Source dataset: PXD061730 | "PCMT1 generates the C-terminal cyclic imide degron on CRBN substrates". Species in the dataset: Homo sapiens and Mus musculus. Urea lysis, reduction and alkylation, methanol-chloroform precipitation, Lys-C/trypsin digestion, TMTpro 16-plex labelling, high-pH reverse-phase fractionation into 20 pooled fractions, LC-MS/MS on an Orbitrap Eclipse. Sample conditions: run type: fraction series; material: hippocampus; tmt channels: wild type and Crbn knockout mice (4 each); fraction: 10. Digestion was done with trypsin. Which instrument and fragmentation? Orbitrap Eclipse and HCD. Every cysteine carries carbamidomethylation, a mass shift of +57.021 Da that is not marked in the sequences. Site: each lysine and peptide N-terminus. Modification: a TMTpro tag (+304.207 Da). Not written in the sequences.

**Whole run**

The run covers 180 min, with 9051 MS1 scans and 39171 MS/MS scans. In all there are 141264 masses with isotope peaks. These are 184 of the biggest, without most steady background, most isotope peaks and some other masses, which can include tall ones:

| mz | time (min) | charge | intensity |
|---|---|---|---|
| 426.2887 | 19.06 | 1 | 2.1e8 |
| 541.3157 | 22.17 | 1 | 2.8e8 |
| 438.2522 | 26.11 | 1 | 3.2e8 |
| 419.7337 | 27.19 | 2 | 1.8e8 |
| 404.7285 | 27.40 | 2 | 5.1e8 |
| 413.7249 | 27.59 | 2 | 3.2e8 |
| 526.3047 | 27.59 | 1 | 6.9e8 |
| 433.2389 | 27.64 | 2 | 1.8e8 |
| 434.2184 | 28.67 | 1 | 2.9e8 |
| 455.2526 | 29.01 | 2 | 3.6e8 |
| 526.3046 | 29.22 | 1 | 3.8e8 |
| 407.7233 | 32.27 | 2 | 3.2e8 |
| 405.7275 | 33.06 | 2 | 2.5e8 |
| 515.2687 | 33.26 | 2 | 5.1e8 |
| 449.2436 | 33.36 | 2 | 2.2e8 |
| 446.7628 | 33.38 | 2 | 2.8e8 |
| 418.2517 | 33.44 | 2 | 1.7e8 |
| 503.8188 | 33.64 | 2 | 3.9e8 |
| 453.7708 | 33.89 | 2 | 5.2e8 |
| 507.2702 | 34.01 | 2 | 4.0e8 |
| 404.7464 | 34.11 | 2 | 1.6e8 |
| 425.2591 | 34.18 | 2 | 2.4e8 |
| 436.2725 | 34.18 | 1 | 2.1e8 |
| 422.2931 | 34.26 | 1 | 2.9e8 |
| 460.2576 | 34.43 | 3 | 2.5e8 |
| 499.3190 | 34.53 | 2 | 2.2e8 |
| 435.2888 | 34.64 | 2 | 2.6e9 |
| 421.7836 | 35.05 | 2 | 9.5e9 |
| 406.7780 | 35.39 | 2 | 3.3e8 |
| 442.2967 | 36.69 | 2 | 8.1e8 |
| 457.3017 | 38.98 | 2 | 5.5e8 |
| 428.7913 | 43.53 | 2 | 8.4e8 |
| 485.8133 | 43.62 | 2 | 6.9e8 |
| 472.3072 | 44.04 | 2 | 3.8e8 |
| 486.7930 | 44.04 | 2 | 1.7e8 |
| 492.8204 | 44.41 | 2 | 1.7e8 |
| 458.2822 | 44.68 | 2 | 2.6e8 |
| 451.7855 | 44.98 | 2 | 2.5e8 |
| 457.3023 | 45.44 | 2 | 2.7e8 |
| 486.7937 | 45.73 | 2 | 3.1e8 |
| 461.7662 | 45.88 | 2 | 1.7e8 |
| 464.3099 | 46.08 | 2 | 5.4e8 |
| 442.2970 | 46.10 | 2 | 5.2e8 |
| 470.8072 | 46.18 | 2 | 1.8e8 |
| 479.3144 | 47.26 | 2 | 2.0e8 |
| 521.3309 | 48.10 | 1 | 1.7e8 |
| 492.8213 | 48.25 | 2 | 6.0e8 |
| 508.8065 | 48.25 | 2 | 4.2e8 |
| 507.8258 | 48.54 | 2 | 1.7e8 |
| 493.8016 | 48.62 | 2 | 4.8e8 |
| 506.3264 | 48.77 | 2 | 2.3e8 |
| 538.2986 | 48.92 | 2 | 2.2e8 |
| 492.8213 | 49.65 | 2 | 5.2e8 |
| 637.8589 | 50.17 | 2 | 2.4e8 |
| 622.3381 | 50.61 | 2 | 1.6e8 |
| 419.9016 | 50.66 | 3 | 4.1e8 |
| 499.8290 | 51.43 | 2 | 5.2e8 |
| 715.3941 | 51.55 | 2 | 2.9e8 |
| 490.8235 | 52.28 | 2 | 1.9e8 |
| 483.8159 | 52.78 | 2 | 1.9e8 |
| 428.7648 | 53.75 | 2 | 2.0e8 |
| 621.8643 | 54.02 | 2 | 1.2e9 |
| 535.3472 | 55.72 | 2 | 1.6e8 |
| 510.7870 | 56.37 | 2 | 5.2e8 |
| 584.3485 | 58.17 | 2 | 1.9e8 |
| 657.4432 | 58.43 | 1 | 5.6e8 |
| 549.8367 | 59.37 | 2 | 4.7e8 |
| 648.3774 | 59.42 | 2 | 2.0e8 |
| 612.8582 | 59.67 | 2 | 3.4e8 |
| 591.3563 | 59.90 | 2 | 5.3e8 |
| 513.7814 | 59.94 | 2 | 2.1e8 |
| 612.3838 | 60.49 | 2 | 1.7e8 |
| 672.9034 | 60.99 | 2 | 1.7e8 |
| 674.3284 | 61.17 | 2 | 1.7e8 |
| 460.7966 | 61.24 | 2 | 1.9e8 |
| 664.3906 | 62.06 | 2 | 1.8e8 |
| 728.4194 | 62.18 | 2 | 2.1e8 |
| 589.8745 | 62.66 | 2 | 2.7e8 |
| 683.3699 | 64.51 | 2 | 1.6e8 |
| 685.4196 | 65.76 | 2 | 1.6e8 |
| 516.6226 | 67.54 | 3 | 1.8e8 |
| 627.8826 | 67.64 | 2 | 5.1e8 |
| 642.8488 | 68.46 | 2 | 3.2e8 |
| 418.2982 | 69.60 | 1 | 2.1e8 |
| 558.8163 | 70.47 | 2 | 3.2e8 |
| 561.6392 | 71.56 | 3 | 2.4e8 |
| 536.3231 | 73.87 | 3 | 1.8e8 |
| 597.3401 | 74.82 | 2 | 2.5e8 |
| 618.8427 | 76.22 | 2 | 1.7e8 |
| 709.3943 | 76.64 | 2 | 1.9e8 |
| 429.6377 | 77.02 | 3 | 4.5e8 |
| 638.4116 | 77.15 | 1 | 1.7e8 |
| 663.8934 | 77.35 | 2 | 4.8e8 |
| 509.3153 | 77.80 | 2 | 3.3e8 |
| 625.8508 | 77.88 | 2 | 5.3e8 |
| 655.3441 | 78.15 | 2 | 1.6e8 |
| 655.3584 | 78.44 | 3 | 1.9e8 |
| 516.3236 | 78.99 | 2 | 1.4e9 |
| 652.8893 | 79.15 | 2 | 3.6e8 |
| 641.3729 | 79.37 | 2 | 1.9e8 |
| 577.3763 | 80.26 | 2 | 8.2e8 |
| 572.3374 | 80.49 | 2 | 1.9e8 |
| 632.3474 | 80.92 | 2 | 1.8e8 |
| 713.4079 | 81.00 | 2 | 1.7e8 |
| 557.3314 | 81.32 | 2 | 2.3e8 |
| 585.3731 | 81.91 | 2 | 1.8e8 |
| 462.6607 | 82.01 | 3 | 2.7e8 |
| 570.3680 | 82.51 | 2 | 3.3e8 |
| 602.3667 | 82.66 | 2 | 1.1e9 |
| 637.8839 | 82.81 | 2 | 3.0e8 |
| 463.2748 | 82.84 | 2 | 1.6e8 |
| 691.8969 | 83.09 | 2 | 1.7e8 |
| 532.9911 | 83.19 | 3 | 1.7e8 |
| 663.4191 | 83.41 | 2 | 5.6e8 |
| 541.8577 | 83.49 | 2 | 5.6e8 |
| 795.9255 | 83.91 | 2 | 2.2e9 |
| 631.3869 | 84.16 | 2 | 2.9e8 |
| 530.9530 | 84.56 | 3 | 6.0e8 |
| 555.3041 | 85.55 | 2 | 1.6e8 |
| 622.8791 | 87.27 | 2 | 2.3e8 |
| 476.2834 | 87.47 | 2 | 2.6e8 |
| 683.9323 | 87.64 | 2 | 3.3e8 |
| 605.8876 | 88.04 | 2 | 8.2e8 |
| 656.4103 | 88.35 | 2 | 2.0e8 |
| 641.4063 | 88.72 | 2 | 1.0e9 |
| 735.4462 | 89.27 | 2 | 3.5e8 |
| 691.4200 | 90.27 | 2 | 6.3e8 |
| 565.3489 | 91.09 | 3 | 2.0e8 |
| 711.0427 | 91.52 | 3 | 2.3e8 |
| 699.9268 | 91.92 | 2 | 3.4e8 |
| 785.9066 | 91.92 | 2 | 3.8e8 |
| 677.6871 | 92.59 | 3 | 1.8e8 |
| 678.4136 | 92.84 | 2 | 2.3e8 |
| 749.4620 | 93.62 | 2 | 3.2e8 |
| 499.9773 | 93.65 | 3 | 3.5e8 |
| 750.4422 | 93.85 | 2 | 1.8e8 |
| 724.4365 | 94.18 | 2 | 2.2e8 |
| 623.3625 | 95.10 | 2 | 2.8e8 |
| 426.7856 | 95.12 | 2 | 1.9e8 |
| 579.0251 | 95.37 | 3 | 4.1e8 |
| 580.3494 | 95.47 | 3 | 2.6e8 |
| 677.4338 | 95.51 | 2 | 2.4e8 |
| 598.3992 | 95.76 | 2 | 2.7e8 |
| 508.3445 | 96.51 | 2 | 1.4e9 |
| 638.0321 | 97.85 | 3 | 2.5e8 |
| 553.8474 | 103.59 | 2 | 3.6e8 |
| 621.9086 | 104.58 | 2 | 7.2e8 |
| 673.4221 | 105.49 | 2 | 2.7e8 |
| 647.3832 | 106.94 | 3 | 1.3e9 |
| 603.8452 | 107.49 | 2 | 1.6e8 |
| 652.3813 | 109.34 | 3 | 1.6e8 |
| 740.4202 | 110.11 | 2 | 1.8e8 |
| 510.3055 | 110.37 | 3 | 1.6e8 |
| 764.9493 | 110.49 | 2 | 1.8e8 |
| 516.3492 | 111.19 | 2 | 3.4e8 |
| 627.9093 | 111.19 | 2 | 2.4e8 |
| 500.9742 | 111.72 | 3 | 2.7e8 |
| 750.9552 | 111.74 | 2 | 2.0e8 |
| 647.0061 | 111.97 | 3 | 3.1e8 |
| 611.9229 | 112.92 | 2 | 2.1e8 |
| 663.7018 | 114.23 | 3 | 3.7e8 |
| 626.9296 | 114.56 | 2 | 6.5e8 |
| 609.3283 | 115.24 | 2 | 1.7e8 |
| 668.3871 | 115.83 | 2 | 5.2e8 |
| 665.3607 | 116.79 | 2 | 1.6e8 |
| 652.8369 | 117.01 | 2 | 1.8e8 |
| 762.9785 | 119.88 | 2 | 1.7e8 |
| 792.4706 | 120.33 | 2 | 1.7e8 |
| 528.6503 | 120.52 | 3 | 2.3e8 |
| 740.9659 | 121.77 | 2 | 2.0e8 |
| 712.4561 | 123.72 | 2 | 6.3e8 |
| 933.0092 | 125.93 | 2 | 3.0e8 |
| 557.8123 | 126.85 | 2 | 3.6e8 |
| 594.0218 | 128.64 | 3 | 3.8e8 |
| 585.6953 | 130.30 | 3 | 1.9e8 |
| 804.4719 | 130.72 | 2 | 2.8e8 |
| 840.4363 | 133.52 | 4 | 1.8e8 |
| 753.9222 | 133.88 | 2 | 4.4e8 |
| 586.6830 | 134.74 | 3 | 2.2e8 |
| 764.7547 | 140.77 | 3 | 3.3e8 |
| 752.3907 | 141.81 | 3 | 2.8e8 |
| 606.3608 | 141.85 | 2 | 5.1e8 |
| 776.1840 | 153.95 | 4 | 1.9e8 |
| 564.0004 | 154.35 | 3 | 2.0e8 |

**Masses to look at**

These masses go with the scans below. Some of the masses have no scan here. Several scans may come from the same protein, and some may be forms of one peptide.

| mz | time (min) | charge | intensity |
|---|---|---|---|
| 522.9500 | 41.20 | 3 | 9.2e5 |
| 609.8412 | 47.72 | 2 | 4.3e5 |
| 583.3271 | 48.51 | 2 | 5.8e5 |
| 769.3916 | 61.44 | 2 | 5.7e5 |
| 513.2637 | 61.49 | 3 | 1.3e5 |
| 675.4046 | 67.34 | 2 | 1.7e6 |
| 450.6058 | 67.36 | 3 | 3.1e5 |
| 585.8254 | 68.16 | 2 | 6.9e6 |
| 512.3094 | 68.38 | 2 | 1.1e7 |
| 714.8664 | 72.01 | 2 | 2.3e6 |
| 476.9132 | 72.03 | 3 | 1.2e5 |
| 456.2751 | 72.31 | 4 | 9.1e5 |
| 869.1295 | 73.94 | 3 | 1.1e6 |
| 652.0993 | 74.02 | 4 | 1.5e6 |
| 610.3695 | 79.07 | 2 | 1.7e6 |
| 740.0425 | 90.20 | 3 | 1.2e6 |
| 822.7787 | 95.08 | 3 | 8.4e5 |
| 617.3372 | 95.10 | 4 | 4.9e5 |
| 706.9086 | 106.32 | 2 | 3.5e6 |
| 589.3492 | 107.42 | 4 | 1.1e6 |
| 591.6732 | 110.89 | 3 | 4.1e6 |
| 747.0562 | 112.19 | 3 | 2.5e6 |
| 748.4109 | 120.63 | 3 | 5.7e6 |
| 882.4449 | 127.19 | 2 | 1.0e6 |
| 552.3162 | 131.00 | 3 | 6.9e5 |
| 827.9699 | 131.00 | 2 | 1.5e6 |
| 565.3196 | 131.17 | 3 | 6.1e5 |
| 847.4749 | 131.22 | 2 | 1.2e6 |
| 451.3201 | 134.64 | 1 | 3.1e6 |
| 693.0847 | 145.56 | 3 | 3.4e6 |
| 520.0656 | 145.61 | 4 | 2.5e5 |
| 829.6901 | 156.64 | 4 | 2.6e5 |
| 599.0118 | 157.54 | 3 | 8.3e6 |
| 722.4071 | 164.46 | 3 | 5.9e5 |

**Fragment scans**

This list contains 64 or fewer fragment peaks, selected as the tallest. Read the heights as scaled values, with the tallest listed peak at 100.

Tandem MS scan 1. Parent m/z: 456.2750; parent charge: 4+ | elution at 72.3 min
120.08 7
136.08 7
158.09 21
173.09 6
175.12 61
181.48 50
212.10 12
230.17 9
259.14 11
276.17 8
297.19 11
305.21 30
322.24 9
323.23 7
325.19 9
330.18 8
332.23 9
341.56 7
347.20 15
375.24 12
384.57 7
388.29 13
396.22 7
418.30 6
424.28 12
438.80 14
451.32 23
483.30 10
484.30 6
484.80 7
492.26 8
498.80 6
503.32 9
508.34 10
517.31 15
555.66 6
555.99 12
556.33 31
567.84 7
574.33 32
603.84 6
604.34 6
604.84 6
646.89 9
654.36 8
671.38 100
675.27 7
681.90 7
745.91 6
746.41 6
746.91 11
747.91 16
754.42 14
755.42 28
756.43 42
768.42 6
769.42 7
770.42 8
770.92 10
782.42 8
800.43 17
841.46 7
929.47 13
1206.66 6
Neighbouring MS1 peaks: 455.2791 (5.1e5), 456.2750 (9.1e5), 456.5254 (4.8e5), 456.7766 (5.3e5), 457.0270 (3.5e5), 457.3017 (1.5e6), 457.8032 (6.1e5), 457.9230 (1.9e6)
Peptide matches:
1. RKEEPGGLATR (99%)
From: RasGAP-activating-like protein 1 (Rasal1, Q9Z268)
Peak labels: 175.12: y1 | 276.17: y2 | 347.20: y3 | 517.31: y5 | 574.33: y6 | 671.38: y7 | 800.43: y8 | 929.47: y9 | 341.56: b3+++ | 384.57: b4+++ | 681.90: b7++ | 158.09: y1-NH3 | 259.14: y2-NH3 | 330.18: y3-NH3 | 556.33: y6-H2O | 654.36: y7-NH3 | 782.42: y8-H2O | 438.80: b2-NH3++ | 503.32: b3-NH3++ | 567.84: b4-NH3++ | 173.09: AT internal | 212.10: PGG internal | 325.19: PGGL internal | 396.22: PGGLA internal | 305.21: tag ion

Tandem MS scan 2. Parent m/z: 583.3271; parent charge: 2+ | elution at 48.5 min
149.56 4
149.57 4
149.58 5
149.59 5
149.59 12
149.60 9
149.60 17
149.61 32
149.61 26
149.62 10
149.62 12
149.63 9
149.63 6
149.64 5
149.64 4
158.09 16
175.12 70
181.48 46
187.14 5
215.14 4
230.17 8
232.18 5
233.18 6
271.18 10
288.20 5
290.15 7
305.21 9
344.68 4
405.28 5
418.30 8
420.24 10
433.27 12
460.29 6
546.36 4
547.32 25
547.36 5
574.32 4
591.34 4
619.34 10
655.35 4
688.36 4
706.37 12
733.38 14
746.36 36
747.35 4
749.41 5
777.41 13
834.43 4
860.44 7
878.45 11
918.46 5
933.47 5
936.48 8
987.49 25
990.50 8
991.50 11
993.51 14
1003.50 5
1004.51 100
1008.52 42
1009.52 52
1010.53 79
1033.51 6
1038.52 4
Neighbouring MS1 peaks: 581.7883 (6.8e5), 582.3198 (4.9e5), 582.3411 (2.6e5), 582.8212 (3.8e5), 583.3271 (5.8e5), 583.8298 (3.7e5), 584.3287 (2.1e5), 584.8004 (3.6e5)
Peptide matches:
1. QGESATLR (99%)
From: Neurotrimin (Ntm, Q99PJ0) (or a close relative)
Peak labels: 175.12: y1 | 288.20: y2 | 460.29: y4 | 547.32: y5 | 733.38: y7 | 433.27: b1 | 619.34: b3 | 706.37: b4 | 777.41: b5 | 878.45: b6 | 158.09: y1-NH3 | 271.18: y2-NH3 | 688.36: b4-H2O | 860.44: b6-H2O | 405.28: a1 | 591.34: a3 | 749.41: a5 | 574.32: prec-H2O++ | 305.21: tag ion

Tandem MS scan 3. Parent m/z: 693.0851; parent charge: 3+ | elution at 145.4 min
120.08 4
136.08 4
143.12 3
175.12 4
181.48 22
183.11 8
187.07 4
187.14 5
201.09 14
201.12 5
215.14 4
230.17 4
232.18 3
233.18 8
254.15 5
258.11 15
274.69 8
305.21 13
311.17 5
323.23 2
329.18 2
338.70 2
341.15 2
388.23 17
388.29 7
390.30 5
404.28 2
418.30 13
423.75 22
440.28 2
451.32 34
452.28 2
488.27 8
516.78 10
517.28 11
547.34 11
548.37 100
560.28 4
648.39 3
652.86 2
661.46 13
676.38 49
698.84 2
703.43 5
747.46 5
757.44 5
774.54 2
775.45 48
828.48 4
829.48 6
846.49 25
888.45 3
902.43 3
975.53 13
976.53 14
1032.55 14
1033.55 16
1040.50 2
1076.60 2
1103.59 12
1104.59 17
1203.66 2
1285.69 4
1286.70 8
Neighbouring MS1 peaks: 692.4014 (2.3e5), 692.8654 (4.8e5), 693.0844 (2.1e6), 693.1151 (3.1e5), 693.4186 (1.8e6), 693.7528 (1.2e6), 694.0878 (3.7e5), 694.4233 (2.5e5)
Peptide matches:
1. LEEVAEGAVTILPK (99%)
From: Metabotropic glutamate receptor 4 (Grm4, Q68EF4)
Peak labels: 451.32: y1 | 548.37: y2 | 274.69: y2++ | 661.46: y3 | 774.54: y4 | 418.30: b1 | 547.34: b2 | 676.38: b3 | 775.45: b4 | 846.49: b5 | 975.53: b6 | 1032.55: b7 | 1103.59: b8 | 757.44: b4-H2O | 828.48: b5-H2O | 1285.69: b10-H2O | 390.30: a1 | 648.39: a3 | 747.46: a4 | 183.11: VT-H2O internal | 187.07: EG internal | 187.14: TI-CO internal | 201.09: AE internal | 201.12: VT internal | 215.14: TI internal | 258.11: AEG internal | 329.18: GAVT internal | 305.21: tag ion | 976.53: b6 M+1 | 1033.55: b7 M+1

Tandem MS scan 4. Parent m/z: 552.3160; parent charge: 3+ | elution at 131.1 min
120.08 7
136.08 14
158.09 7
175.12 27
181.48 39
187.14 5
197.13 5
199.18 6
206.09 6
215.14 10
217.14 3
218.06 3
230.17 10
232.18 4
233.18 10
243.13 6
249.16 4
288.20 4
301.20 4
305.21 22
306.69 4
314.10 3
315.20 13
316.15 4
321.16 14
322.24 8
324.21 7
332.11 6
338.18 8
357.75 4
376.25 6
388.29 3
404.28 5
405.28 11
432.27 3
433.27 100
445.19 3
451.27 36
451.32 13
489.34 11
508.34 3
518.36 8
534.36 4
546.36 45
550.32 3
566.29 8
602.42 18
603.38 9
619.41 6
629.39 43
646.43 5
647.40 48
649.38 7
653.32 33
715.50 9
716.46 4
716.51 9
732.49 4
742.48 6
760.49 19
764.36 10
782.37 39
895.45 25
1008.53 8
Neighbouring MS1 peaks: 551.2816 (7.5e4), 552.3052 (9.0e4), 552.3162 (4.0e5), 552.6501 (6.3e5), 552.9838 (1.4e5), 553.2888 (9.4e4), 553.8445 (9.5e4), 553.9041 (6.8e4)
Peptide matches:
1. QLTLLESDLYR (99%)
From: Son of sevenless homolog 1 (Sos1, Q62245) (or a close relative)
Peak labels: 175.12: y1 | 338.18: y2 | 451.27: y3 | 566.29: y4 | 653.32: y5 | 782.37: y6 | 895.45: y7 | 1008.53: y8 | 433.27: b1 | 546.36: b2 | 647.40: b3 | 760.49: b4 | 158.09: y1-NH3 | 321.16: y2-NH3 | 764.36: y6-H2O | 629.39: b3-H2O | 742.48: b4-H2O | 405.28: a1 | 518.36: a2 | 619.41: a3 | 732.49: a4 | 187.14: LT-CO internal | 197.13: LT-H2O internal | 215.14: LT internal | 243.13: LE internal | 314.10: ESD-H2O internal | 316.15: SDL internal | 332.11: ESD internal | 445.19: LESD internal | 136.08: immonium Y | 305.21: tag ion

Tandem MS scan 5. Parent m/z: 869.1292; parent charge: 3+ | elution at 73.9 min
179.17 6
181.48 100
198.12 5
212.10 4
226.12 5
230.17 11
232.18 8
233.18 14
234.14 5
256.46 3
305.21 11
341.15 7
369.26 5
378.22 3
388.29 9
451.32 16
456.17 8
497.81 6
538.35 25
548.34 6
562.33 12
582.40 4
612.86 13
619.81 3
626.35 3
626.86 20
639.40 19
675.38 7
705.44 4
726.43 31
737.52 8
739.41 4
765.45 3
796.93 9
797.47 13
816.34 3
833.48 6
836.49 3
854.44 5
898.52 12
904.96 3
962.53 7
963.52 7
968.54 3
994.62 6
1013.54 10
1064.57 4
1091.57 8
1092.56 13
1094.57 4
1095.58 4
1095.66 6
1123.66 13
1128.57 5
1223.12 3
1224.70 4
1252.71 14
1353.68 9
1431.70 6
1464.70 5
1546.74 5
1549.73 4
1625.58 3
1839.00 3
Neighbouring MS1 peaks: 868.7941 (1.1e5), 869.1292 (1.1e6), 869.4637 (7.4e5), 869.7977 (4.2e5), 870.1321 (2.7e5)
Peptide matches:
1. KQEEEPQDDTASTSK (99%)
From: Nucleolar RNA helicase 2 (Ddx21, Q9JIK5)
Peak labels: 451.32: y1 | 538.35: y2 | 639.40: y3 | 726.43: y4 | 797.47: y5 | 898.52: y6 | 1013.54: y7 | 1128.57: y8 | 1353.68: y10 | 737.52: b1 | 369.26: b1++ | 994.62: b3 | 497.81: b3++ | 1123.66: b4 | 562.33: b4++ | 1252.71: b5 | 626.86: b5++ | 675.38: b6++ | 739.41: b7++ | 796.93: b8++ | 854.44: b9++ | 904.96: b10++ | 619.81: y9-H2O++ | 1224.70: a5 | 198.12: PQ-CO internal | 226.12: PQ internal | 341.15: PQD internal | 456.17: PQDD internal | 305.21: tag ion

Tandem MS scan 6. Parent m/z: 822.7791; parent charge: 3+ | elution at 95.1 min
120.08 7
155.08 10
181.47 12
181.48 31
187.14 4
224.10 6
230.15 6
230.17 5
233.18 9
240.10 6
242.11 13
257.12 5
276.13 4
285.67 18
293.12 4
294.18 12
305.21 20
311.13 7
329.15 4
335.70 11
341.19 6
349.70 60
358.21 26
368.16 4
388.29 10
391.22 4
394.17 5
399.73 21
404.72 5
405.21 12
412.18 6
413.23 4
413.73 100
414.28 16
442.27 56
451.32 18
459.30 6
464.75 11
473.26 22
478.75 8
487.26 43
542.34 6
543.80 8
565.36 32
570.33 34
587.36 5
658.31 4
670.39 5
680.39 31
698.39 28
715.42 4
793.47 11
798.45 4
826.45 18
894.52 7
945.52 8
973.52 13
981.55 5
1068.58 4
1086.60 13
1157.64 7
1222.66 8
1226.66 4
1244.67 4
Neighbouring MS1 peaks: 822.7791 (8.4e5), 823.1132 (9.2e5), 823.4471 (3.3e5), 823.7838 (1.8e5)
Peptide matches:
1. HQQQFLASPGSSTIDNK (99%)
From: Exportin-4 (Xpo4, Q9ESJ0)
Peak labels: 451.32: y1 | 565.36: y2 | 680.39: y3 | 793.47: y4 | 894.52: y5 | 981.55: y6 | 1068.58: y7 | 1222.66: y9 | 442.27: b1 | 570.33: b2 | 285.67: b2++ | 698.39: b3 | 349.70: b3++ | 826.45: b4 | 413.73: b4++ | 973.52: b5 | 487.26: b5++ | 1086.60: b6 | 543.80: b6++ | 1157.64: b7 | 1244.67: b8 | 341.19: b3-NH3++ | 404.72: b4-H2O++ | 405.21: b4-NH3++ | 478.75: b5-NH3++ | 1226.66: b8-H2O | 414.28: a1 | 542.34: a2 | 670.39: a3 | 798.45: a4 | 945.52: a5 | 155.08: PG internal | 224.10: SPG-H2O internal | 242.11: SPG internal | 257.12: QQ internal | 276.13: QF internal | 329.15: SPGS internal | 120.08: immonium F | 305.21: tag ion

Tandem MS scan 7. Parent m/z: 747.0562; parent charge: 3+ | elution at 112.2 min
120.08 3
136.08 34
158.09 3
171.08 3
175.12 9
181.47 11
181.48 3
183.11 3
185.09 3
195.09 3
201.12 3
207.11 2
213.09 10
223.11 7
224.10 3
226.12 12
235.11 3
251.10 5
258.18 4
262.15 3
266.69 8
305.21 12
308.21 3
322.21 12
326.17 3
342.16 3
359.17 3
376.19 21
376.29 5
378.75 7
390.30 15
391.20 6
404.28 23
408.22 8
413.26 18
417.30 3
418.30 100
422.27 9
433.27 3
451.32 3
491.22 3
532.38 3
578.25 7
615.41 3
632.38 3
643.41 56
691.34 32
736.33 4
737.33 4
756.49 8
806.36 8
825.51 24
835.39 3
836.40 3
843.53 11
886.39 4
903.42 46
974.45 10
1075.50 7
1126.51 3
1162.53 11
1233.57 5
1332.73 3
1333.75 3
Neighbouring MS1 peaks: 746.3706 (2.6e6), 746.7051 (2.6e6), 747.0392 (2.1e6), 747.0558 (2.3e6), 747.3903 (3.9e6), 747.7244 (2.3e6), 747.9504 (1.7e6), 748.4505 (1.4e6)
Peptide matches:
1. IPQISYASTAPDLSDNSR (99%)
From: Metabotropic glutamate receptor 4 (Grm4, Q68EF4)
Peak labels: 175.12: y1 | 262.15: y2 | 376.19: y3 | 491.22: y4 | 578.25: y5 | 691.34: y6 | 806.36: y7 | 903.42: y8 | 974.45: y9 | 1075.50: y10 | 1162.53: y11 | 1233.57: y12 | 418.30: b1 | 643.41: b3 | 756.49: b4 | 843.53: b5 | 158.09: y1-NH3 | 359.17: y3-NH3 | 886.39: y8-NH3 | 825.51: b5-H2O | 390.30: a1 | 615.41: a3 | 183.11: IS-H2O internal | 185.09: PD-CO internal | 201.12: IS internal | 207.11: YA-CO internal | 213.09: PD internal | 223.11: SY-CO internal | 226.12: PQ internal | 235.11: YA internal | 251.10: SY internal | 326.17: PDL internal | 136.08: immonium Y | 305.21: tag ion

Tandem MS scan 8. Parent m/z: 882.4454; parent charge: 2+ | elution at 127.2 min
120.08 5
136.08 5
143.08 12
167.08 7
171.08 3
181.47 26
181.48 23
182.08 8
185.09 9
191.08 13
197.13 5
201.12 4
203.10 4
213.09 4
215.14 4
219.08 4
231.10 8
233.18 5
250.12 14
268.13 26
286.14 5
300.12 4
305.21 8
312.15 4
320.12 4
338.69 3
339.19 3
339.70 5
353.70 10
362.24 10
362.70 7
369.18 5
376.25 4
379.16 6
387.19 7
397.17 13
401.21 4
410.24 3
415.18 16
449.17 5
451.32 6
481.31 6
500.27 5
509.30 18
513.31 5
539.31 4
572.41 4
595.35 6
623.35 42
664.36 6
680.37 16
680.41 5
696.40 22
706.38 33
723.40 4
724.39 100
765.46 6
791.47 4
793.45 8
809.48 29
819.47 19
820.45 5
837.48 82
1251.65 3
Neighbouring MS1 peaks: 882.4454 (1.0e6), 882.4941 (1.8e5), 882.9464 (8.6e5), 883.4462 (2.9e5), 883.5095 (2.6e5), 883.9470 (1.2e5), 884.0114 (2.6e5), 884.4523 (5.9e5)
Peptide matches:
1. GFNTLPSTEISMY (99%)
From: Voltage-dependent calcium channel gamma-2 subunit (Cacng2, O88602)
Peak labels: 182.08: y1 | 362.24: b1 | 509.30: b2 | 623.35: b3 | 724.39: b4 | 837.48: b5 | 1251.65: b9 | 706.38: b4-H2O | 819.47: b5-H2O | 820.45: b5-NH3 | 481.31: a2 | 595.35: a3 | 696.40: a4 | 809.48: a5 | 167.08: PS-H2O internal | 185.09: PS internal | 191.08: SM-CO internal | 197.13: TL-H2O internal | 201.12: IS internal | 203.10: TE-CO internal | 213.09: TE-H2O internal | 215.14: TL internal | 219.08: SM internal | 231.10: TE internal | 268.13: PST-H2O internal | 286.14: PST internal | 415.18: PSTE internal | 120.08: immonium F | 136.08: immonium Y | 305.21: tag ion

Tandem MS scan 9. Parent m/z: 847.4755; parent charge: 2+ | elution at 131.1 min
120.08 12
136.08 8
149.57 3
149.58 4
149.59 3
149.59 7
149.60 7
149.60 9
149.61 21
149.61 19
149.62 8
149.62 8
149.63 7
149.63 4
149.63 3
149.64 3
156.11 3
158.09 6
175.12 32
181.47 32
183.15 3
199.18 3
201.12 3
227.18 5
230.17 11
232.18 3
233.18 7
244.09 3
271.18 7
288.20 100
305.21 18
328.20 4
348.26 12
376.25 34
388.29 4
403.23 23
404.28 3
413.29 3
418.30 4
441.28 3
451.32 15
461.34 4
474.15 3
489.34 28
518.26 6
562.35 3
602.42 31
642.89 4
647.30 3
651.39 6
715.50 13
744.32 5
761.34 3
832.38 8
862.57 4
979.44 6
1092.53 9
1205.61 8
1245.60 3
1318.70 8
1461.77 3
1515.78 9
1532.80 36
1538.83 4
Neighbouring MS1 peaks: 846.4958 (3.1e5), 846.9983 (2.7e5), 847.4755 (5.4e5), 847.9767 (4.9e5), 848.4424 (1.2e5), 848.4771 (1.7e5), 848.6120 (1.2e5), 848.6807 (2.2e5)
Peptide matches:
1. AIIIFANEDDIR (99%)
From: Metabotropic glutamate receptor 4 (Grm4, Q68EF4)
Peak labels: 175.12: y1 | 288.20: y2 | 403.23: y3 | 518.26: y4 | 647.30: y5 | 761.34: y6 | 832.38: y7 | 979.44: y8 | 1092.53: y9 | 1205.61: y10 | 1318.70: y11 | 376.25: b1 | 489.34: b2 | 602.42: b3 | 715.50: b4 | 862.57: b5 | 158.09: y1-NH3 | 271.18: y2-NH3 | 744.32: y6-NH3 | 348.26: a1 | 461.34: a2 | 199.18: II-CO internal | 227.18: II internal | 244.09: NE internal | 474.15: NEDD internal | 120.08: immonium F | 305.21: tag ion

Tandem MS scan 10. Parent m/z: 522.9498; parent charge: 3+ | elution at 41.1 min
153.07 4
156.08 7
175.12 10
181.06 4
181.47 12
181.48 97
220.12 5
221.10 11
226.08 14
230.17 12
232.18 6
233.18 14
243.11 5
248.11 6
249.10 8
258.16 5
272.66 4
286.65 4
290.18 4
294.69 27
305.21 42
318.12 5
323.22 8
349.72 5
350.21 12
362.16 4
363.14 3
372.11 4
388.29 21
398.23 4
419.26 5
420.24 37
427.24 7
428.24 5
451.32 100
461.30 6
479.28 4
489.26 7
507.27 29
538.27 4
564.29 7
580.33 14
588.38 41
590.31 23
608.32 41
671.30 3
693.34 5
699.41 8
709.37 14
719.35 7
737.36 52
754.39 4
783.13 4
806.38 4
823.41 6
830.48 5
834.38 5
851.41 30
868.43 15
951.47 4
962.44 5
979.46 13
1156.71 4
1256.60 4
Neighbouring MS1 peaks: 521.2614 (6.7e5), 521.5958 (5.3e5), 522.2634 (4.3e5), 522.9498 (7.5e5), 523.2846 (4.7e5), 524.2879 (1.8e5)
Peptide matches:
1. DSTENQHK (99%)
From: Ubiquitin carboxyl-terminal hydrolase 8 (Usp8, Q80U87)
Peak labels: 451.32: y1 | 588.38: y2 | 294.69: y2++ | 830.48: y4 | 420.24: b1 | 507.27: b2 | 608.32: b3 | 737.36: b4 | 851.41: b5 | 979.46: b6 | 699.41: y3-NH3 | 350.21: y3-NH3++ | 489.26: b2-H2O | 590.31: b3-H2O | 719.35: b4-H2O | 834.38: b5-NH3 | 962.44: b6-NH3 | 479.28: a2 | 580.33: a3 | 709.37: a4 | 823.41: a5 | 951.47: a6 | 243.11: NQ internal | 305.21: tag ion

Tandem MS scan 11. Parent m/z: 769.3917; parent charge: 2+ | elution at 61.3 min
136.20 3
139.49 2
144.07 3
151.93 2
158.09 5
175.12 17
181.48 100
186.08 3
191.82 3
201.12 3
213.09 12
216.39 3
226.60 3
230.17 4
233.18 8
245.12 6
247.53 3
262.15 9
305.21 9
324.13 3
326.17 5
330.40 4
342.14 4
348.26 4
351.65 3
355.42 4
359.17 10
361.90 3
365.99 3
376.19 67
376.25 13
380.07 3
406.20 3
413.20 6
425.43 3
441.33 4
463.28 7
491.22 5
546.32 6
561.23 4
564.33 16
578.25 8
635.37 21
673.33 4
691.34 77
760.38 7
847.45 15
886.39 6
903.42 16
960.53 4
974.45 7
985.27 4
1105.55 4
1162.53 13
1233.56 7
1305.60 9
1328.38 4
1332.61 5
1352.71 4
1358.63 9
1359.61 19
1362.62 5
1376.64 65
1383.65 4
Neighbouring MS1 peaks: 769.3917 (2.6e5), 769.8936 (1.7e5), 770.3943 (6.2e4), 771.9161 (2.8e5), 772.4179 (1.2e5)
Relative to scan 7, this peptide measures about 701.38 Da lighter. The peaks in common include that scan's y2, y3, y4, y5, y6, y8, y9 and y11.
Peptide matches:
1. ASTAPDLSDNSR (99%)
From: Metabotropic glutamate receptor 4 (Grm4, Q68EF4)
Peak labels: 175.12: y1 | 262.15: y2 | 376.19: y3 | 491.22: y4 | 578.25: y5 | 691.34: y6 | 903.42: y8 | 974.45: y9 | 1162.53: y11 | 376.25: b1 | 463.28: b2 | 564.33: b3 | 635.37: b4 | 847.45: b6 | 960.53: b7 | 158.09: y1-NH3 | 245.12: y2-NH3 | 359.17: y3-NH3 | 561.23: y5-NH3 | 673.33: y6-H2O | 886.39: y8-NH3 | 546.32: b3-H2O | 348.26: a1 | 760.38: prec-H2O++ | 201.12: LS internal | 213.09: PD internal | 326.17: PDL internal | 413.20: PDLS internal | 305.21: tag ion

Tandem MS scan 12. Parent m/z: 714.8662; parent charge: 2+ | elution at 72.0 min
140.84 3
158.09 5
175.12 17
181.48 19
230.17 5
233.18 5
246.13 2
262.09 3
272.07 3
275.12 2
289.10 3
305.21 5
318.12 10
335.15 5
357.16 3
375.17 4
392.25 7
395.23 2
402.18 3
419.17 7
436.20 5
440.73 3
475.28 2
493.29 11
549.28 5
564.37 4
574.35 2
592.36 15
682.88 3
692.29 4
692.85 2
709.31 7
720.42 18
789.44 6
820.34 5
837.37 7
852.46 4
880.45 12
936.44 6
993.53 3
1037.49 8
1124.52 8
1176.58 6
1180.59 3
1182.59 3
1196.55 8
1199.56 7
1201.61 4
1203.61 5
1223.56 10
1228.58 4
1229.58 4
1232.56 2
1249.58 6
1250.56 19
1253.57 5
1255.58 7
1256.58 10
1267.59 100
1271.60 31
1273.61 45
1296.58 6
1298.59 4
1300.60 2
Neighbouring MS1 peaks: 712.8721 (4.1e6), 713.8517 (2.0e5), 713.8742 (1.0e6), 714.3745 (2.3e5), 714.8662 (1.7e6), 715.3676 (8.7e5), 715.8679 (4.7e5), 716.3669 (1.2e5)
Peptide matches:
1. STVQCLTCR (99%)
From: Ubiquitin carboxyl-terminal hydrolase 8 (Usp8, Q80U87)
Peak labels: 175.12: y1 | 335.15: y2 | 436.20: y3 | 549.28: y4 | 709.31: y5 | 837.37: y6 | 936.44: y7 | 1037.49: y8 | 392.25: b1 | 493.29: b2 | 592.36: b3 | 720.42: b4 | 880.45: b5 | 993.53: b6 | 158.09: y1-NH3 | 318.12: y2-NH3 | 419.17: y3-NH3 | 692.29: y5-NH3 | 820.34: y6-NH3 | 475.28: b2-H2O | 574.35: b3-H2O | 564.37: a3 | 852.46: a5 | 357.16: CLT-H2O internal | 375.17: CLT internal | 402.18: QCL internal | 305.21: tag ion

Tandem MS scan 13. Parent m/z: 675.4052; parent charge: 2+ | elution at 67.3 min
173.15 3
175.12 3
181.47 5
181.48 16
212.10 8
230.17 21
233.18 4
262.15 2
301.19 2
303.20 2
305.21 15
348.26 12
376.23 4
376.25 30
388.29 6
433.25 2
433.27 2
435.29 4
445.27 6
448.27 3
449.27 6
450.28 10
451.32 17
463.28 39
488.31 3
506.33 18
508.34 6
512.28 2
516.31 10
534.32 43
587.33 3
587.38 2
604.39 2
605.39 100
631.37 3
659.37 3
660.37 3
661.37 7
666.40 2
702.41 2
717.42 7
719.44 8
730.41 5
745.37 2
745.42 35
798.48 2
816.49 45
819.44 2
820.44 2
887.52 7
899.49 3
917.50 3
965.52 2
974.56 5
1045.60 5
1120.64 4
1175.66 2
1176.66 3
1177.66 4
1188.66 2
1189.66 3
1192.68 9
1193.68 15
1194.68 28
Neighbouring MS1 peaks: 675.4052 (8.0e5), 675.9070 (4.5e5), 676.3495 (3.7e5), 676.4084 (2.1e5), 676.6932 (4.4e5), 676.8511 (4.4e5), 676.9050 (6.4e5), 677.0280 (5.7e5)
Peptide matches:
1. ASAPNPGK (99%)
From: RasGAP-activating-like protein 1 (Rasal1, Q9Z268)
Peak labels: 451.32: y1 | 508.34: y2 | 605.39: y3 | 719.44: y4 | 816.49: y5 | 887.52: y6 | 974.56: y7 | 376.25: b1 | 463.28: b2 | 534.32: b3 | 631.37: b4 | 745.42: b5 | 899.49: b7 | 587.38: y3-H2O | 702.41: y4-NH3 | 445.27: b2-H2O | 516.31: b3-H2O | 348.26: a1 | 435.29: a2 | 506.33: a3 | 717.42: a5 | 666.40: prec-H2O++ | 212.10: PN internal | 305.21: tag ion

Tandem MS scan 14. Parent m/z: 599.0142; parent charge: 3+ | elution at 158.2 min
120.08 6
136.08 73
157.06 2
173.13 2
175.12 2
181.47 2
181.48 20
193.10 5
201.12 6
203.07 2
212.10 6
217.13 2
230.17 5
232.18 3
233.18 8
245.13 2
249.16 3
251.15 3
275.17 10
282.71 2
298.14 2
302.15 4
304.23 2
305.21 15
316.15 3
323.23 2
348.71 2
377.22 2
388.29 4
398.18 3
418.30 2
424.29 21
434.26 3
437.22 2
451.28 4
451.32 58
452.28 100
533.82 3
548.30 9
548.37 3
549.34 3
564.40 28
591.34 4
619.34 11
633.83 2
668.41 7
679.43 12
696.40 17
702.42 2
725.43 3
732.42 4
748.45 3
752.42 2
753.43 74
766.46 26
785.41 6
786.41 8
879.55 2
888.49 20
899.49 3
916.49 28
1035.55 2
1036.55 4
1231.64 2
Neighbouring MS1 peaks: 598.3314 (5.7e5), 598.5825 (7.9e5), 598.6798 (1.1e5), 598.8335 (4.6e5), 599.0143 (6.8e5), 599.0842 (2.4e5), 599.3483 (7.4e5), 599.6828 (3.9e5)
Peptide matches:
1. FPFGYISDLK (99%)
From: Leukocyte elastase inhibitor B (Serpinb1b, Q8VHP7) (or a close relative)
Peak labels: 451.32: y1 | 564.40: y2 | 282.71: y2++ | 679.43: y3 | 766.46: y4 | 879.55: y5 | 452.28: b1 | 549.34: b2 | 696.40: b3 | 753.43: b4 | 916.49: b5 | 1231.64: b8 | 748.45: y4-H2O | 424.29: a1 | 668.41: a3 | 725.43: a4 | 888.49: a5 | 173.13: IS-CO internal | 201.12: IS internal | 203.07: SD internal | 217.13: PF-CO internal | 245.13: PF internal | 298.14: ISD-H2O internal | 302.15: PFG internal | 316.15: ISD internal | 120.08: immonium F | 136.08: immonium Y | 305.21: tag ion

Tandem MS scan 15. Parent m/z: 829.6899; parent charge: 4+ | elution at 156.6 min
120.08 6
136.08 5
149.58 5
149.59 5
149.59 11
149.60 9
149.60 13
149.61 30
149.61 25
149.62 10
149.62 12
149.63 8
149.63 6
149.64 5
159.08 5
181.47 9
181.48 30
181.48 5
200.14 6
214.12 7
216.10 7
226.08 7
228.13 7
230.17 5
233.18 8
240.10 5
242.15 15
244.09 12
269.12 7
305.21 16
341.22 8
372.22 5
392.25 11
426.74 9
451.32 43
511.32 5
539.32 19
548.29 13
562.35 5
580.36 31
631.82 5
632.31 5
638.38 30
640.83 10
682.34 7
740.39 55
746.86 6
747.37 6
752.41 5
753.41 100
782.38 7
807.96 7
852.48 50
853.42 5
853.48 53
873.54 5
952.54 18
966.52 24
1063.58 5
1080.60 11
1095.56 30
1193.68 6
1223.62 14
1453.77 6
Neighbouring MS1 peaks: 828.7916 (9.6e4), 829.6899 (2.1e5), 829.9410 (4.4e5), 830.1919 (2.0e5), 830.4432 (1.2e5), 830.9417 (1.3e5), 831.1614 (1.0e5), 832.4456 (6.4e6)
Peptide matches:
1. SFVDVNEQGTEAAAATGGIIQVLCEK (99%)
From: Leukocyte elastase inhibitor B (Serpinb1b, Q8VHP7)
Peak labels: 451.32: y1 | 580.36: y2 | 740.39: y3 | 853.48: y4 | 952.54: y5 | 1080.60: y6 | 1193.68: y7 | 392.25: b1 | 539.32: b2 | 638.38: b3 | 753.41: b4 | 852.48: b5 | 966.52: b6 | 1095.56: b7 | 1223.62: b8 | 562.35: y2-H2O | 1063.58: y6-NH3 | 511.32: a2 | 159.08: GT internal | 200.14: QV-CO internal | 214.12: VN internal | 216.10: TGG internal | 226.08: NE-H2O internal | 228.13: QV internal | 242.15: IQ internal | 244.09: NE internal | 341.22: IQV internal | 120.08: immonium F | 305.21: tag ion

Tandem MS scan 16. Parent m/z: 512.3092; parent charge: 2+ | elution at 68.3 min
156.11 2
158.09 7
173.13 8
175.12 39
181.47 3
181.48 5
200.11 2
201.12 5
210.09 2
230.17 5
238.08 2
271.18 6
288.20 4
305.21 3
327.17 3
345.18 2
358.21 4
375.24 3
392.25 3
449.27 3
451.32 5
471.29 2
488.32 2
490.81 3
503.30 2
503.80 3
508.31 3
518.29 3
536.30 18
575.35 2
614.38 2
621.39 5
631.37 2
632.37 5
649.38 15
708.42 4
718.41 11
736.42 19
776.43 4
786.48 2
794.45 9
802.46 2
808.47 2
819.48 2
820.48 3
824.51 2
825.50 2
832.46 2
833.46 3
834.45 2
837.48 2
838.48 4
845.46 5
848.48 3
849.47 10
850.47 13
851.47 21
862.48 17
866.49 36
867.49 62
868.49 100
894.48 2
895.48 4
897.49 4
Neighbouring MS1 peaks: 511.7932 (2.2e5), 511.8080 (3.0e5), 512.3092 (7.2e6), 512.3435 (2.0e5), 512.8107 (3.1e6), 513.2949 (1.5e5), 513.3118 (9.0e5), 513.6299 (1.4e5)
Peptide matches:
1. SGSLSIR (95%)
From: RasGAP-activating-like protein 1 (Rasal1, Q9Z268) (or a close relative)
Peak labels: 175.12: y1 | 288.20: y2 | 375.24: y3 | 488.32: y4 | 575.35: y5 | 632.37: y6 | 392.25: b1 | 449.27: b2 | 536.30: b3 | 649.38: b4 | 736.42: b5 | 158.09: y1-NH3 | 271.18: y2-NH3 | 358.21: y3-NH3 | 471.29: y4-NH3 | 518.29: b3-H2O | 631.37: b4-H2O | 718.41: b5-H2O | 508.31: a3 | 621.39: a4 | 708.42: a5 | 503.30: prec-H2O++ | 345.18: GSLS internal | 305.21: tag ion | 503.80: prec-H2O++ M+1

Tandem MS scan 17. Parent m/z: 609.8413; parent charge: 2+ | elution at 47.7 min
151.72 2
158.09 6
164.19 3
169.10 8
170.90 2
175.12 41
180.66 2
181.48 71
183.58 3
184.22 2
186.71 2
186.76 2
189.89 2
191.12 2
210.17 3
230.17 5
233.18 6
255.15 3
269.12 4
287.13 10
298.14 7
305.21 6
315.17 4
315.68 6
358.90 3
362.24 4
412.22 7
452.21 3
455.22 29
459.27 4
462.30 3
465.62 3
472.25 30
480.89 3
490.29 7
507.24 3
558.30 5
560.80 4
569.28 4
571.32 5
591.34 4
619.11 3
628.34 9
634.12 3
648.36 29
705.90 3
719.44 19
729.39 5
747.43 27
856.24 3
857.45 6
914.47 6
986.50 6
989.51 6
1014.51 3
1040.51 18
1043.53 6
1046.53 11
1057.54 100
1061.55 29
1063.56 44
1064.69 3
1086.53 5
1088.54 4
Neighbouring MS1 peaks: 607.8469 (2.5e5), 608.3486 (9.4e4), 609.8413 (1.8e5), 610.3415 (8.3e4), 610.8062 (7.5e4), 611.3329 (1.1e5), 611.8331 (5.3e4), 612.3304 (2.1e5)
Peptide matches:
1. GQTGVPAER (99%)
From: 3',5'-cyclic-AMP phosphodiesterase 7B (Pde7b, Q9QXQ1)
Peak labels: 175.12: y1 | 472.25: y4 | 571.32: y5 | 628.34: y6 | 729.39: y7 | 857.45: y8 | 362.24: b1 | 490.29: b2 | 591.34: b3 | 648.36: b4 | 747.43: b5 | 158.09: y1-NH3 | 287.13: y2-NH3 | 455.22: y4-NH3 | 462.30: a2 | 719.44: a5 | 298.14: PAE internal | 305.21: tag ion

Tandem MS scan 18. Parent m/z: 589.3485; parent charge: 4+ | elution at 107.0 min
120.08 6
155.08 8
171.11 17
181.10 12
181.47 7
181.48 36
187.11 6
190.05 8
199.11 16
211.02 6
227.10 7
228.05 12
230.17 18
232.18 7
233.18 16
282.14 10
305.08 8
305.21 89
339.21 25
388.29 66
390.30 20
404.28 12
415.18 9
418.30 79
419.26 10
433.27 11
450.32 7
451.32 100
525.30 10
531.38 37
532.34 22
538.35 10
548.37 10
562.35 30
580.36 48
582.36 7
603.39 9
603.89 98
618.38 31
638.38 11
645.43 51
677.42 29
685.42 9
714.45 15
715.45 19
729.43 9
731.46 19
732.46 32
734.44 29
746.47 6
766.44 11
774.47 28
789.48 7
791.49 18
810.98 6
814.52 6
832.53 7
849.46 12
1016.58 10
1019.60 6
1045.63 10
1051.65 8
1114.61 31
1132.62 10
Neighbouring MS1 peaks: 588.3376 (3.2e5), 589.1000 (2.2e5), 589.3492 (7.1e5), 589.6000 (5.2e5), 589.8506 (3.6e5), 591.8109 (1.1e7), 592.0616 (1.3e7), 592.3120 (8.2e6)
Peptide matches:
1. ILNEKPTTDGPEK (99%)
From: STE20-like serine/threonine-protein kinase (Slk, O54988)
Peak labels: 451.32: y1 | 580.36: y2 | 677.42: y3 | 339.21: y3++ | 734.44: y4 | 849.46: y5 | 418.30: b1 | 531.38: b2 | 645.43: b3 | 774.47: b4 | 603.89: b5++ | 810.98: b9++ | 562.35: y2-H2O | 390.30: a1 | 746.47: a4 | 155.08: GP internal | 171.11: PT-CO internal | 181.10: PT-H2O internal | 199.11: PT internal | 227.10: PE internal | 415.18: PTTD internal | 732.46: KPTT internal | 789.48: LNEK internal | 305.21: tag ion

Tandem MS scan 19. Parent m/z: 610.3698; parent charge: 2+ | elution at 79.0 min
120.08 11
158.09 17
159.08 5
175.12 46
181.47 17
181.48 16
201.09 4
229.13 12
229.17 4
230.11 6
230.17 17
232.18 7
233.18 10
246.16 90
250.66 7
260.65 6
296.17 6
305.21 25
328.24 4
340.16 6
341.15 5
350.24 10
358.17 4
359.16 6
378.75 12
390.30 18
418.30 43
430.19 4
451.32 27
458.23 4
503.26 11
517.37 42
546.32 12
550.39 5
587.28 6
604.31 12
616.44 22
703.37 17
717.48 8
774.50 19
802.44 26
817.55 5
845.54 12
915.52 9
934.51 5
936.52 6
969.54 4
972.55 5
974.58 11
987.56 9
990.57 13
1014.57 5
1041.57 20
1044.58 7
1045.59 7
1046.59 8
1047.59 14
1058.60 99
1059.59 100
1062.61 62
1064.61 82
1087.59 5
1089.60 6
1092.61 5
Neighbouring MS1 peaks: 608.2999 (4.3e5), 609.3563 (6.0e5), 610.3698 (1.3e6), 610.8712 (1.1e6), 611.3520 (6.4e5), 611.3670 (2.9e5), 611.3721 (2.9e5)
Peptide matches:
1. LVVTGAEAR (99%)
From: STE20-like serine/threonine-protein kinase (Slk, O54988)
Peak labels: 175.12: y1 | 246.16: y2 | 503.26: y5 | 604.31: y6 | 703.37: y7 | 802.44: y8 | 418.30: b1 | 517.37: b2 | 616.44: b3 | 717.48: b4 | 774.50: b5 | 845.54: b6 | 974.58: b7 | 158.09: y1-NH3 | 229.13: y2-NH3 | 358.17: y3-NH3 | 587.28: y6-NH3 | 390.30: a1 | 817.55: a6 | 230.11: TGA internal | 359.16: TGAE internal | 305.21: tag ion

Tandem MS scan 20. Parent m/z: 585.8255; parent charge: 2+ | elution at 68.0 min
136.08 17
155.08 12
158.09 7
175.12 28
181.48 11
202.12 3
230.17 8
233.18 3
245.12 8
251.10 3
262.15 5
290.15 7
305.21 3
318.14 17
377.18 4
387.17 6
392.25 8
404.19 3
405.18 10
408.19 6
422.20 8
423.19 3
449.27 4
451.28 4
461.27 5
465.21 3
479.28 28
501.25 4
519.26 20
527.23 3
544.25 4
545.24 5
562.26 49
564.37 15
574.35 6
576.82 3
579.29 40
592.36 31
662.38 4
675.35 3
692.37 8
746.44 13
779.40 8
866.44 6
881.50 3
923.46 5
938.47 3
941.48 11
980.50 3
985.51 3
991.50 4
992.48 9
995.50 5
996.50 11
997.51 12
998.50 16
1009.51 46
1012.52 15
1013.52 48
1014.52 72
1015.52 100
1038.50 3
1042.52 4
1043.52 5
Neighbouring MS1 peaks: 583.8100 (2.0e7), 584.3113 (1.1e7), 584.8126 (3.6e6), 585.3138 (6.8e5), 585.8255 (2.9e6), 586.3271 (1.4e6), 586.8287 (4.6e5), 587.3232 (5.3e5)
Peptide matches:
1. SSIPGYSR (99%)
From: Exportin-4 (Xpo4, Q9ESJ0) (or a close relative)
Peak labels: 175.12: y1 | 262.15: y2 | 579.29: y5 | 290.15: y5++ | 692.37: y6 | 779.40: y7 | 392.25: b1 | 479.28: b2 | 592.36: b3 | 746.44: b5 | 158.09: y1-NH3 | 245.12: y2-NH3 | 408.19: y3-NH3 | 465.21: y4-NH3 | 562.26: y5-NH3 | 675.35: y6-NH3 | 461.27: b2-H2O | 574.35: b3-H2O | 451.28: a2 | 564.37: a3 | 576.82: prec-H2O++ | 318.14: PGY internal | 405.18: PGYS internal | 136.08: immonium Y | 305.21: tag ion

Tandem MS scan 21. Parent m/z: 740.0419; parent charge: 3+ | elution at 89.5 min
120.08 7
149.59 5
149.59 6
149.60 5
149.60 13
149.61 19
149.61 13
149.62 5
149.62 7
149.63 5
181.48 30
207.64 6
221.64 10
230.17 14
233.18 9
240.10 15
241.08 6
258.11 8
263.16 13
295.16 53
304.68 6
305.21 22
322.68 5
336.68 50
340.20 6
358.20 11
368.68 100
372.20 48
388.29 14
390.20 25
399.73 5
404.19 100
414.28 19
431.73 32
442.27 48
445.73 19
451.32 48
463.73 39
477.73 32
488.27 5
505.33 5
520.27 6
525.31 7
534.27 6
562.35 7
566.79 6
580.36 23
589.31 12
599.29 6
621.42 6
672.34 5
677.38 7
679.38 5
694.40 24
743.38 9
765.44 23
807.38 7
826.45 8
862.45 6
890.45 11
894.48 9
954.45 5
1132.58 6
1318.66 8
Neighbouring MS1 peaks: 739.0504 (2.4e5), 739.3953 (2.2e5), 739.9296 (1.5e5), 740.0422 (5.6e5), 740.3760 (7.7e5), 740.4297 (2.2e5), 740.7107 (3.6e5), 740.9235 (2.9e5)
Peptide matches:
1. HM[Oxidation]M[Oxidation]AFIEQEANEK (99%)
From: V-type proton ATPase subunit E 1 (Atp6v1e1, P50518) (or a close relative)
Peak labels: 451.32: y1 | 580.36: y2 | 694.40: y3 | 765.44: y4 | 894.48: y5 | 442.27: b1 | 221.64: b1++ | 589.31: b2 | 295.16: b2++ | 368.68: b3++ | 807.38: b4 | 404.19: b4++ | 954.45: b5 | 477.73: b5++ | 534.27: b6++ | 562.35: y2-H2O | 677.38: y3-NH3 | 525.31: b2-CH4SO | 672.34: b3-CH4SO | 743.38: b4-CH4SO | 890.45: b5-CH4SO | 1132.58: b7-CH4SO | 414.28: a1 | 240.10: EQ-H2O internal | 258.11: EQ internal | 120.08: immonium F | 305.21: tag ion

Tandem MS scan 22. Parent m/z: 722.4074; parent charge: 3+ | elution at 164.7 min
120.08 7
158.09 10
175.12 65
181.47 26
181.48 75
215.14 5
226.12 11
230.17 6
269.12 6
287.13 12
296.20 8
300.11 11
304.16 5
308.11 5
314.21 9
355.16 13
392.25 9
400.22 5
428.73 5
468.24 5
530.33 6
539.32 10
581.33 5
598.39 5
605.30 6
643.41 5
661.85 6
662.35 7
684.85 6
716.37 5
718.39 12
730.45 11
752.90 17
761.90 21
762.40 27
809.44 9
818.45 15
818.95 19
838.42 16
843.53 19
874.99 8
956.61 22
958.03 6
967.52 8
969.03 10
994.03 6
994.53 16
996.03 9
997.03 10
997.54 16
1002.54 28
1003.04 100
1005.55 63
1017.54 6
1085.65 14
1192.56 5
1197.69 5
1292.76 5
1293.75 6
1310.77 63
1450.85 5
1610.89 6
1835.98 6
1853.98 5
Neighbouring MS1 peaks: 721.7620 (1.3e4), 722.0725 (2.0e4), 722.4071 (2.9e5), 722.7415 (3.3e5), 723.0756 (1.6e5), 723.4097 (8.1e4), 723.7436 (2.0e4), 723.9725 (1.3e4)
Peptide matches:
1. SFCRPQELLSLLIER (99%)
From: Son of sevenless homolog 1 (Sos1, Q62245)
Peak labels: 175.12: y1 | 304.16: y2 | 530.33: y4 | 643.41: y5 | 730.45: y6 | 843.53: y7 | 956.61: y8 | 1085.65: y9 | 1310.77: y11 | 392.25: b1 | 539.32: b2 | 605.30: b7++ | 661.85: b8++ | 718.39: b9++ | 761.90: b10++ | 818.45: b11++ | 874.99: b12++ | 158.09: y1-NH3 | 287.13: y2-NH3 | 400.22: y3-NH3 | 1292.76: y11-H2O | 1293.75: y11-NH3 | 838.42: b4-NH3 | 468.24: b5-NH3++ | 1192.56: b7-NH3 | 752.90: b10-H2O++ | 809.44: b11-H2O++ | 226.12: PQ internal | 296.20: LLS-H2O internal | 308.11: FC internal | 314.21: LLS internal | 355.16: PQE internal | 581.33: PQELL internal | 120.08: immonium F | 662.35: b8++ M+1 | 762.40: b10++ M+1 | 818.95: b11++ M+1

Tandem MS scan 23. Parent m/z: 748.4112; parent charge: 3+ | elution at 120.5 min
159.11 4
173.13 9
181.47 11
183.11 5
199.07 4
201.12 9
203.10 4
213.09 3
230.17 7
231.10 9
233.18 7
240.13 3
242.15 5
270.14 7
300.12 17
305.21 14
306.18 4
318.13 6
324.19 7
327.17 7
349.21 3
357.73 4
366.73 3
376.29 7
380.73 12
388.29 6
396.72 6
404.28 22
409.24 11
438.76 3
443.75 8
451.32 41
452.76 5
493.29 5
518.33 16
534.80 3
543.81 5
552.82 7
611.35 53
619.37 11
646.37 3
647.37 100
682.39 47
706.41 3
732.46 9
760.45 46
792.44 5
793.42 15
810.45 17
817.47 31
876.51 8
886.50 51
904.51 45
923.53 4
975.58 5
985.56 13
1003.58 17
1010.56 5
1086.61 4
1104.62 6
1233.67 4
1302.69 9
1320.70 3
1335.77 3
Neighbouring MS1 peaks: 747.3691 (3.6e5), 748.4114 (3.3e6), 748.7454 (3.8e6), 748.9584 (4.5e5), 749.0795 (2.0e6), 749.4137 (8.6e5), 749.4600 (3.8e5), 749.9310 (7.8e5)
Peptide matches:
1. VNQ[Deamidated]IGSVTESLQACK (75%)
2. VNQ[Deamidated]IGSVTESIQACK (25%)
The I/L forms fit the peaks equally well.
From: Alpha-enolase (Eno1, P17182) (or a close relative)
Peak labels for the first candidate: 451.32: y1 | 611.35: y2 | 306.18: y2++ | 682.39: y3 | 810.45: y4 | 923.53: y5 | 1010.56: y6 | 404.28: b1 | 518.33: b2 | 647.37: b3 | 760.45: b4 | 817.47: b5 | 904.51: b6 | 1003.58: b7 | 1104.62: b8 | 1233.67: b9 | 1320.70: b10 | 792.44: y4-H2O | 793.42: y4-NH3 | 886.50: b6-H2O | 985.56: b7-H2O | 1086.61: b8-H2O | 1302.69: b10-H2O | 376.29: a1 | 619.37: a3 | 732.46: a4 | 876.51: a6 | 975.58: a7 | 173.13: VT-CO internal | 183.11: VT-H2O internal | 201.12: VT internal | 203.10: TE-CO internal | 213.09: TE-H2O internal | 231.10: TE internal | 242.15: LQ internal | 300.12: TES-H2O internal | 318.13: TES internal | 305.21: tag ion

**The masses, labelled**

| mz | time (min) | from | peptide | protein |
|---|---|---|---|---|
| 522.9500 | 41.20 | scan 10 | DSTENQHK | Usp8 |
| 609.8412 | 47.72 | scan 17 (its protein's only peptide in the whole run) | GQTGVPAER | Pde7b (rests on one peptide) |
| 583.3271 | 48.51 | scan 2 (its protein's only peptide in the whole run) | QGESATLR | Ntm (or a close relative) (rests on one peptide) |
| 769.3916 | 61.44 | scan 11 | ASTAPDLSDNSR | Grm4 |
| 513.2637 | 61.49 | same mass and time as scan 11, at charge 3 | ASTAPDLSDNSR | Grm4 |
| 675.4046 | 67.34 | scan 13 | ASAPNPGK | Rasal1 |
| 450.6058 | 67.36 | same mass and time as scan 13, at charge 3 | ASAPNPGK | Rasal1 |
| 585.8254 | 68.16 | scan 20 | SSIPGYSR | Xpo4 (or a close relative) |
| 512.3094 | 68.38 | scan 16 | SGSLSIR | Rasal1 (or a close relative) |
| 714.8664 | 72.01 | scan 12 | STVQCLTCR | Usp8 |
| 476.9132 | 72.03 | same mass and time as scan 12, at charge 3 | STVQCLTCR | Usp8 |
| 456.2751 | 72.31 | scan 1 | RKEEPGGLATR | Rasal1 |
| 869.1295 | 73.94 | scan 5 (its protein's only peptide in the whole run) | KQEEEPQDDTASTSK | Ddx21 (rests on one peptide) |
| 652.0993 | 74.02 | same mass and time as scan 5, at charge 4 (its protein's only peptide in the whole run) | KQEEEPQDDTASTSK | Ddx21 (rests on one peptide) |
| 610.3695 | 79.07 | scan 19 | LVVTGAEAR | Slk |
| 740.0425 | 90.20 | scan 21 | HM[Oxidation]M[Oxidation]AFIEQEANEK | Atp6v1e1 (or a close relative) |
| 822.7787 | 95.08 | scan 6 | HQQQFLASPGSSTIDNK | Xpo4 |
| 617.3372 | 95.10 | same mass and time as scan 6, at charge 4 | HQQQFLASPGSSTIDNK | Xpo4 |
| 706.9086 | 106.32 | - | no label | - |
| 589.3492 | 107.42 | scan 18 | ILNEKPTTDGPEK | Slk |
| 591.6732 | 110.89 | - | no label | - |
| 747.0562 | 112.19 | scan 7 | IPQISYASTAPDLSDNSR | Grm4 |
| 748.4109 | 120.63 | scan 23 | VNQ[Deamidated]IGSVTESLQACK (I or L uncertain) | Eno1 (or a close relative) |
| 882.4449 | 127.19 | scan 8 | GFNTLPSTEISMY | Cacng2 |
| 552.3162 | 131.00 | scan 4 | QLTLLESDLYR | Sos1 (or a close relative) |
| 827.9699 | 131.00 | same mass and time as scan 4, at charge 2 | QLTLLESDLYR | Sos1 (or a close relative) |
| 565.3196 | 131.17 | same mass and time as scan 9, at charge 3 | AIIIFANEDDIR | Grm4 |
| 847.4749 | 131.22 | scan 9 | AIIIFANEDDIR | Grm4 |
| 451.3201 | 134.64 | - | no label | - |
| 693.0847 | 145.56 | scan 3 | LEEVAEGAVTILPK | Grm4 |
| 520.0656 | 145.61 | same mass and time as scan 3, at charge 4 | LEEVAEGAVTILPK | Grm4 |
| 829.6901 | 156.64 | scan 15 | SFVDVNEQGTEAAAATGGIIQVLCEK | Serpinb1b |
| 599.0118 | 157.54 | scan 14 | FPFGYISDLK | Serpinb1b (or a close relative) |
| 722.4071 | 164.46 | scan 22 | SFCRPQELLSLLIER | Sos1 |

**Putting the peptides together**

- Scans 1, 13 and 16: 3 peptides of RasGAP-activating-like protein 1 (Rasal1, Q9Z268). These scans cover residues 4-10, 575-585 and 670-677 of its 799 residues. 1 of the peptides could also come from a close relative.
- Scans 3, 7, 9 and 11: 4 peptides of Metabotropic glutamate receptor 4 (Grm4, Q68EF4). These scans cover residues 174-191, 280-291 and 324-337 of its 912 residues.
- Scans 4 and 22: 2 peptides of Son of sevenless homolog 1 (Sos1, Q62245). These scans cover residues 633-647 and 787-797 of its 1319 residues. 1 of the peptides could also come from a close relative.
- Scans 6 and 20: 2 peptides of Exportin-4 (Xpo4, Q9ESJ0). These scans cover residues 514-530 and 593-600 of its 1151 residues. 1 of the peptides could also come from a close relative.
- Scans 10 and 12: 2 peptides of Ubiquitin carboxyl-terminal hydrolase 8 (Usp8, Q80U87). These scans cover residues 507-514 and 894-902 of its 1080 residues.
- Scans 14 and 15: 2 peptides of Leukocyte elastase inhibitor B (Serpinb1b, Q8VHP7). These scans cover residues 204-213 and 322-347 of its 382 residues. 1 of the peptides could also come from a close relative.
- Scans 18 and 19: 2 peptides of STE20-like serine/threonine-protein kinase (Slk, O54988). These scans cover residues 380-392 and 654-662 of its 1233 residues.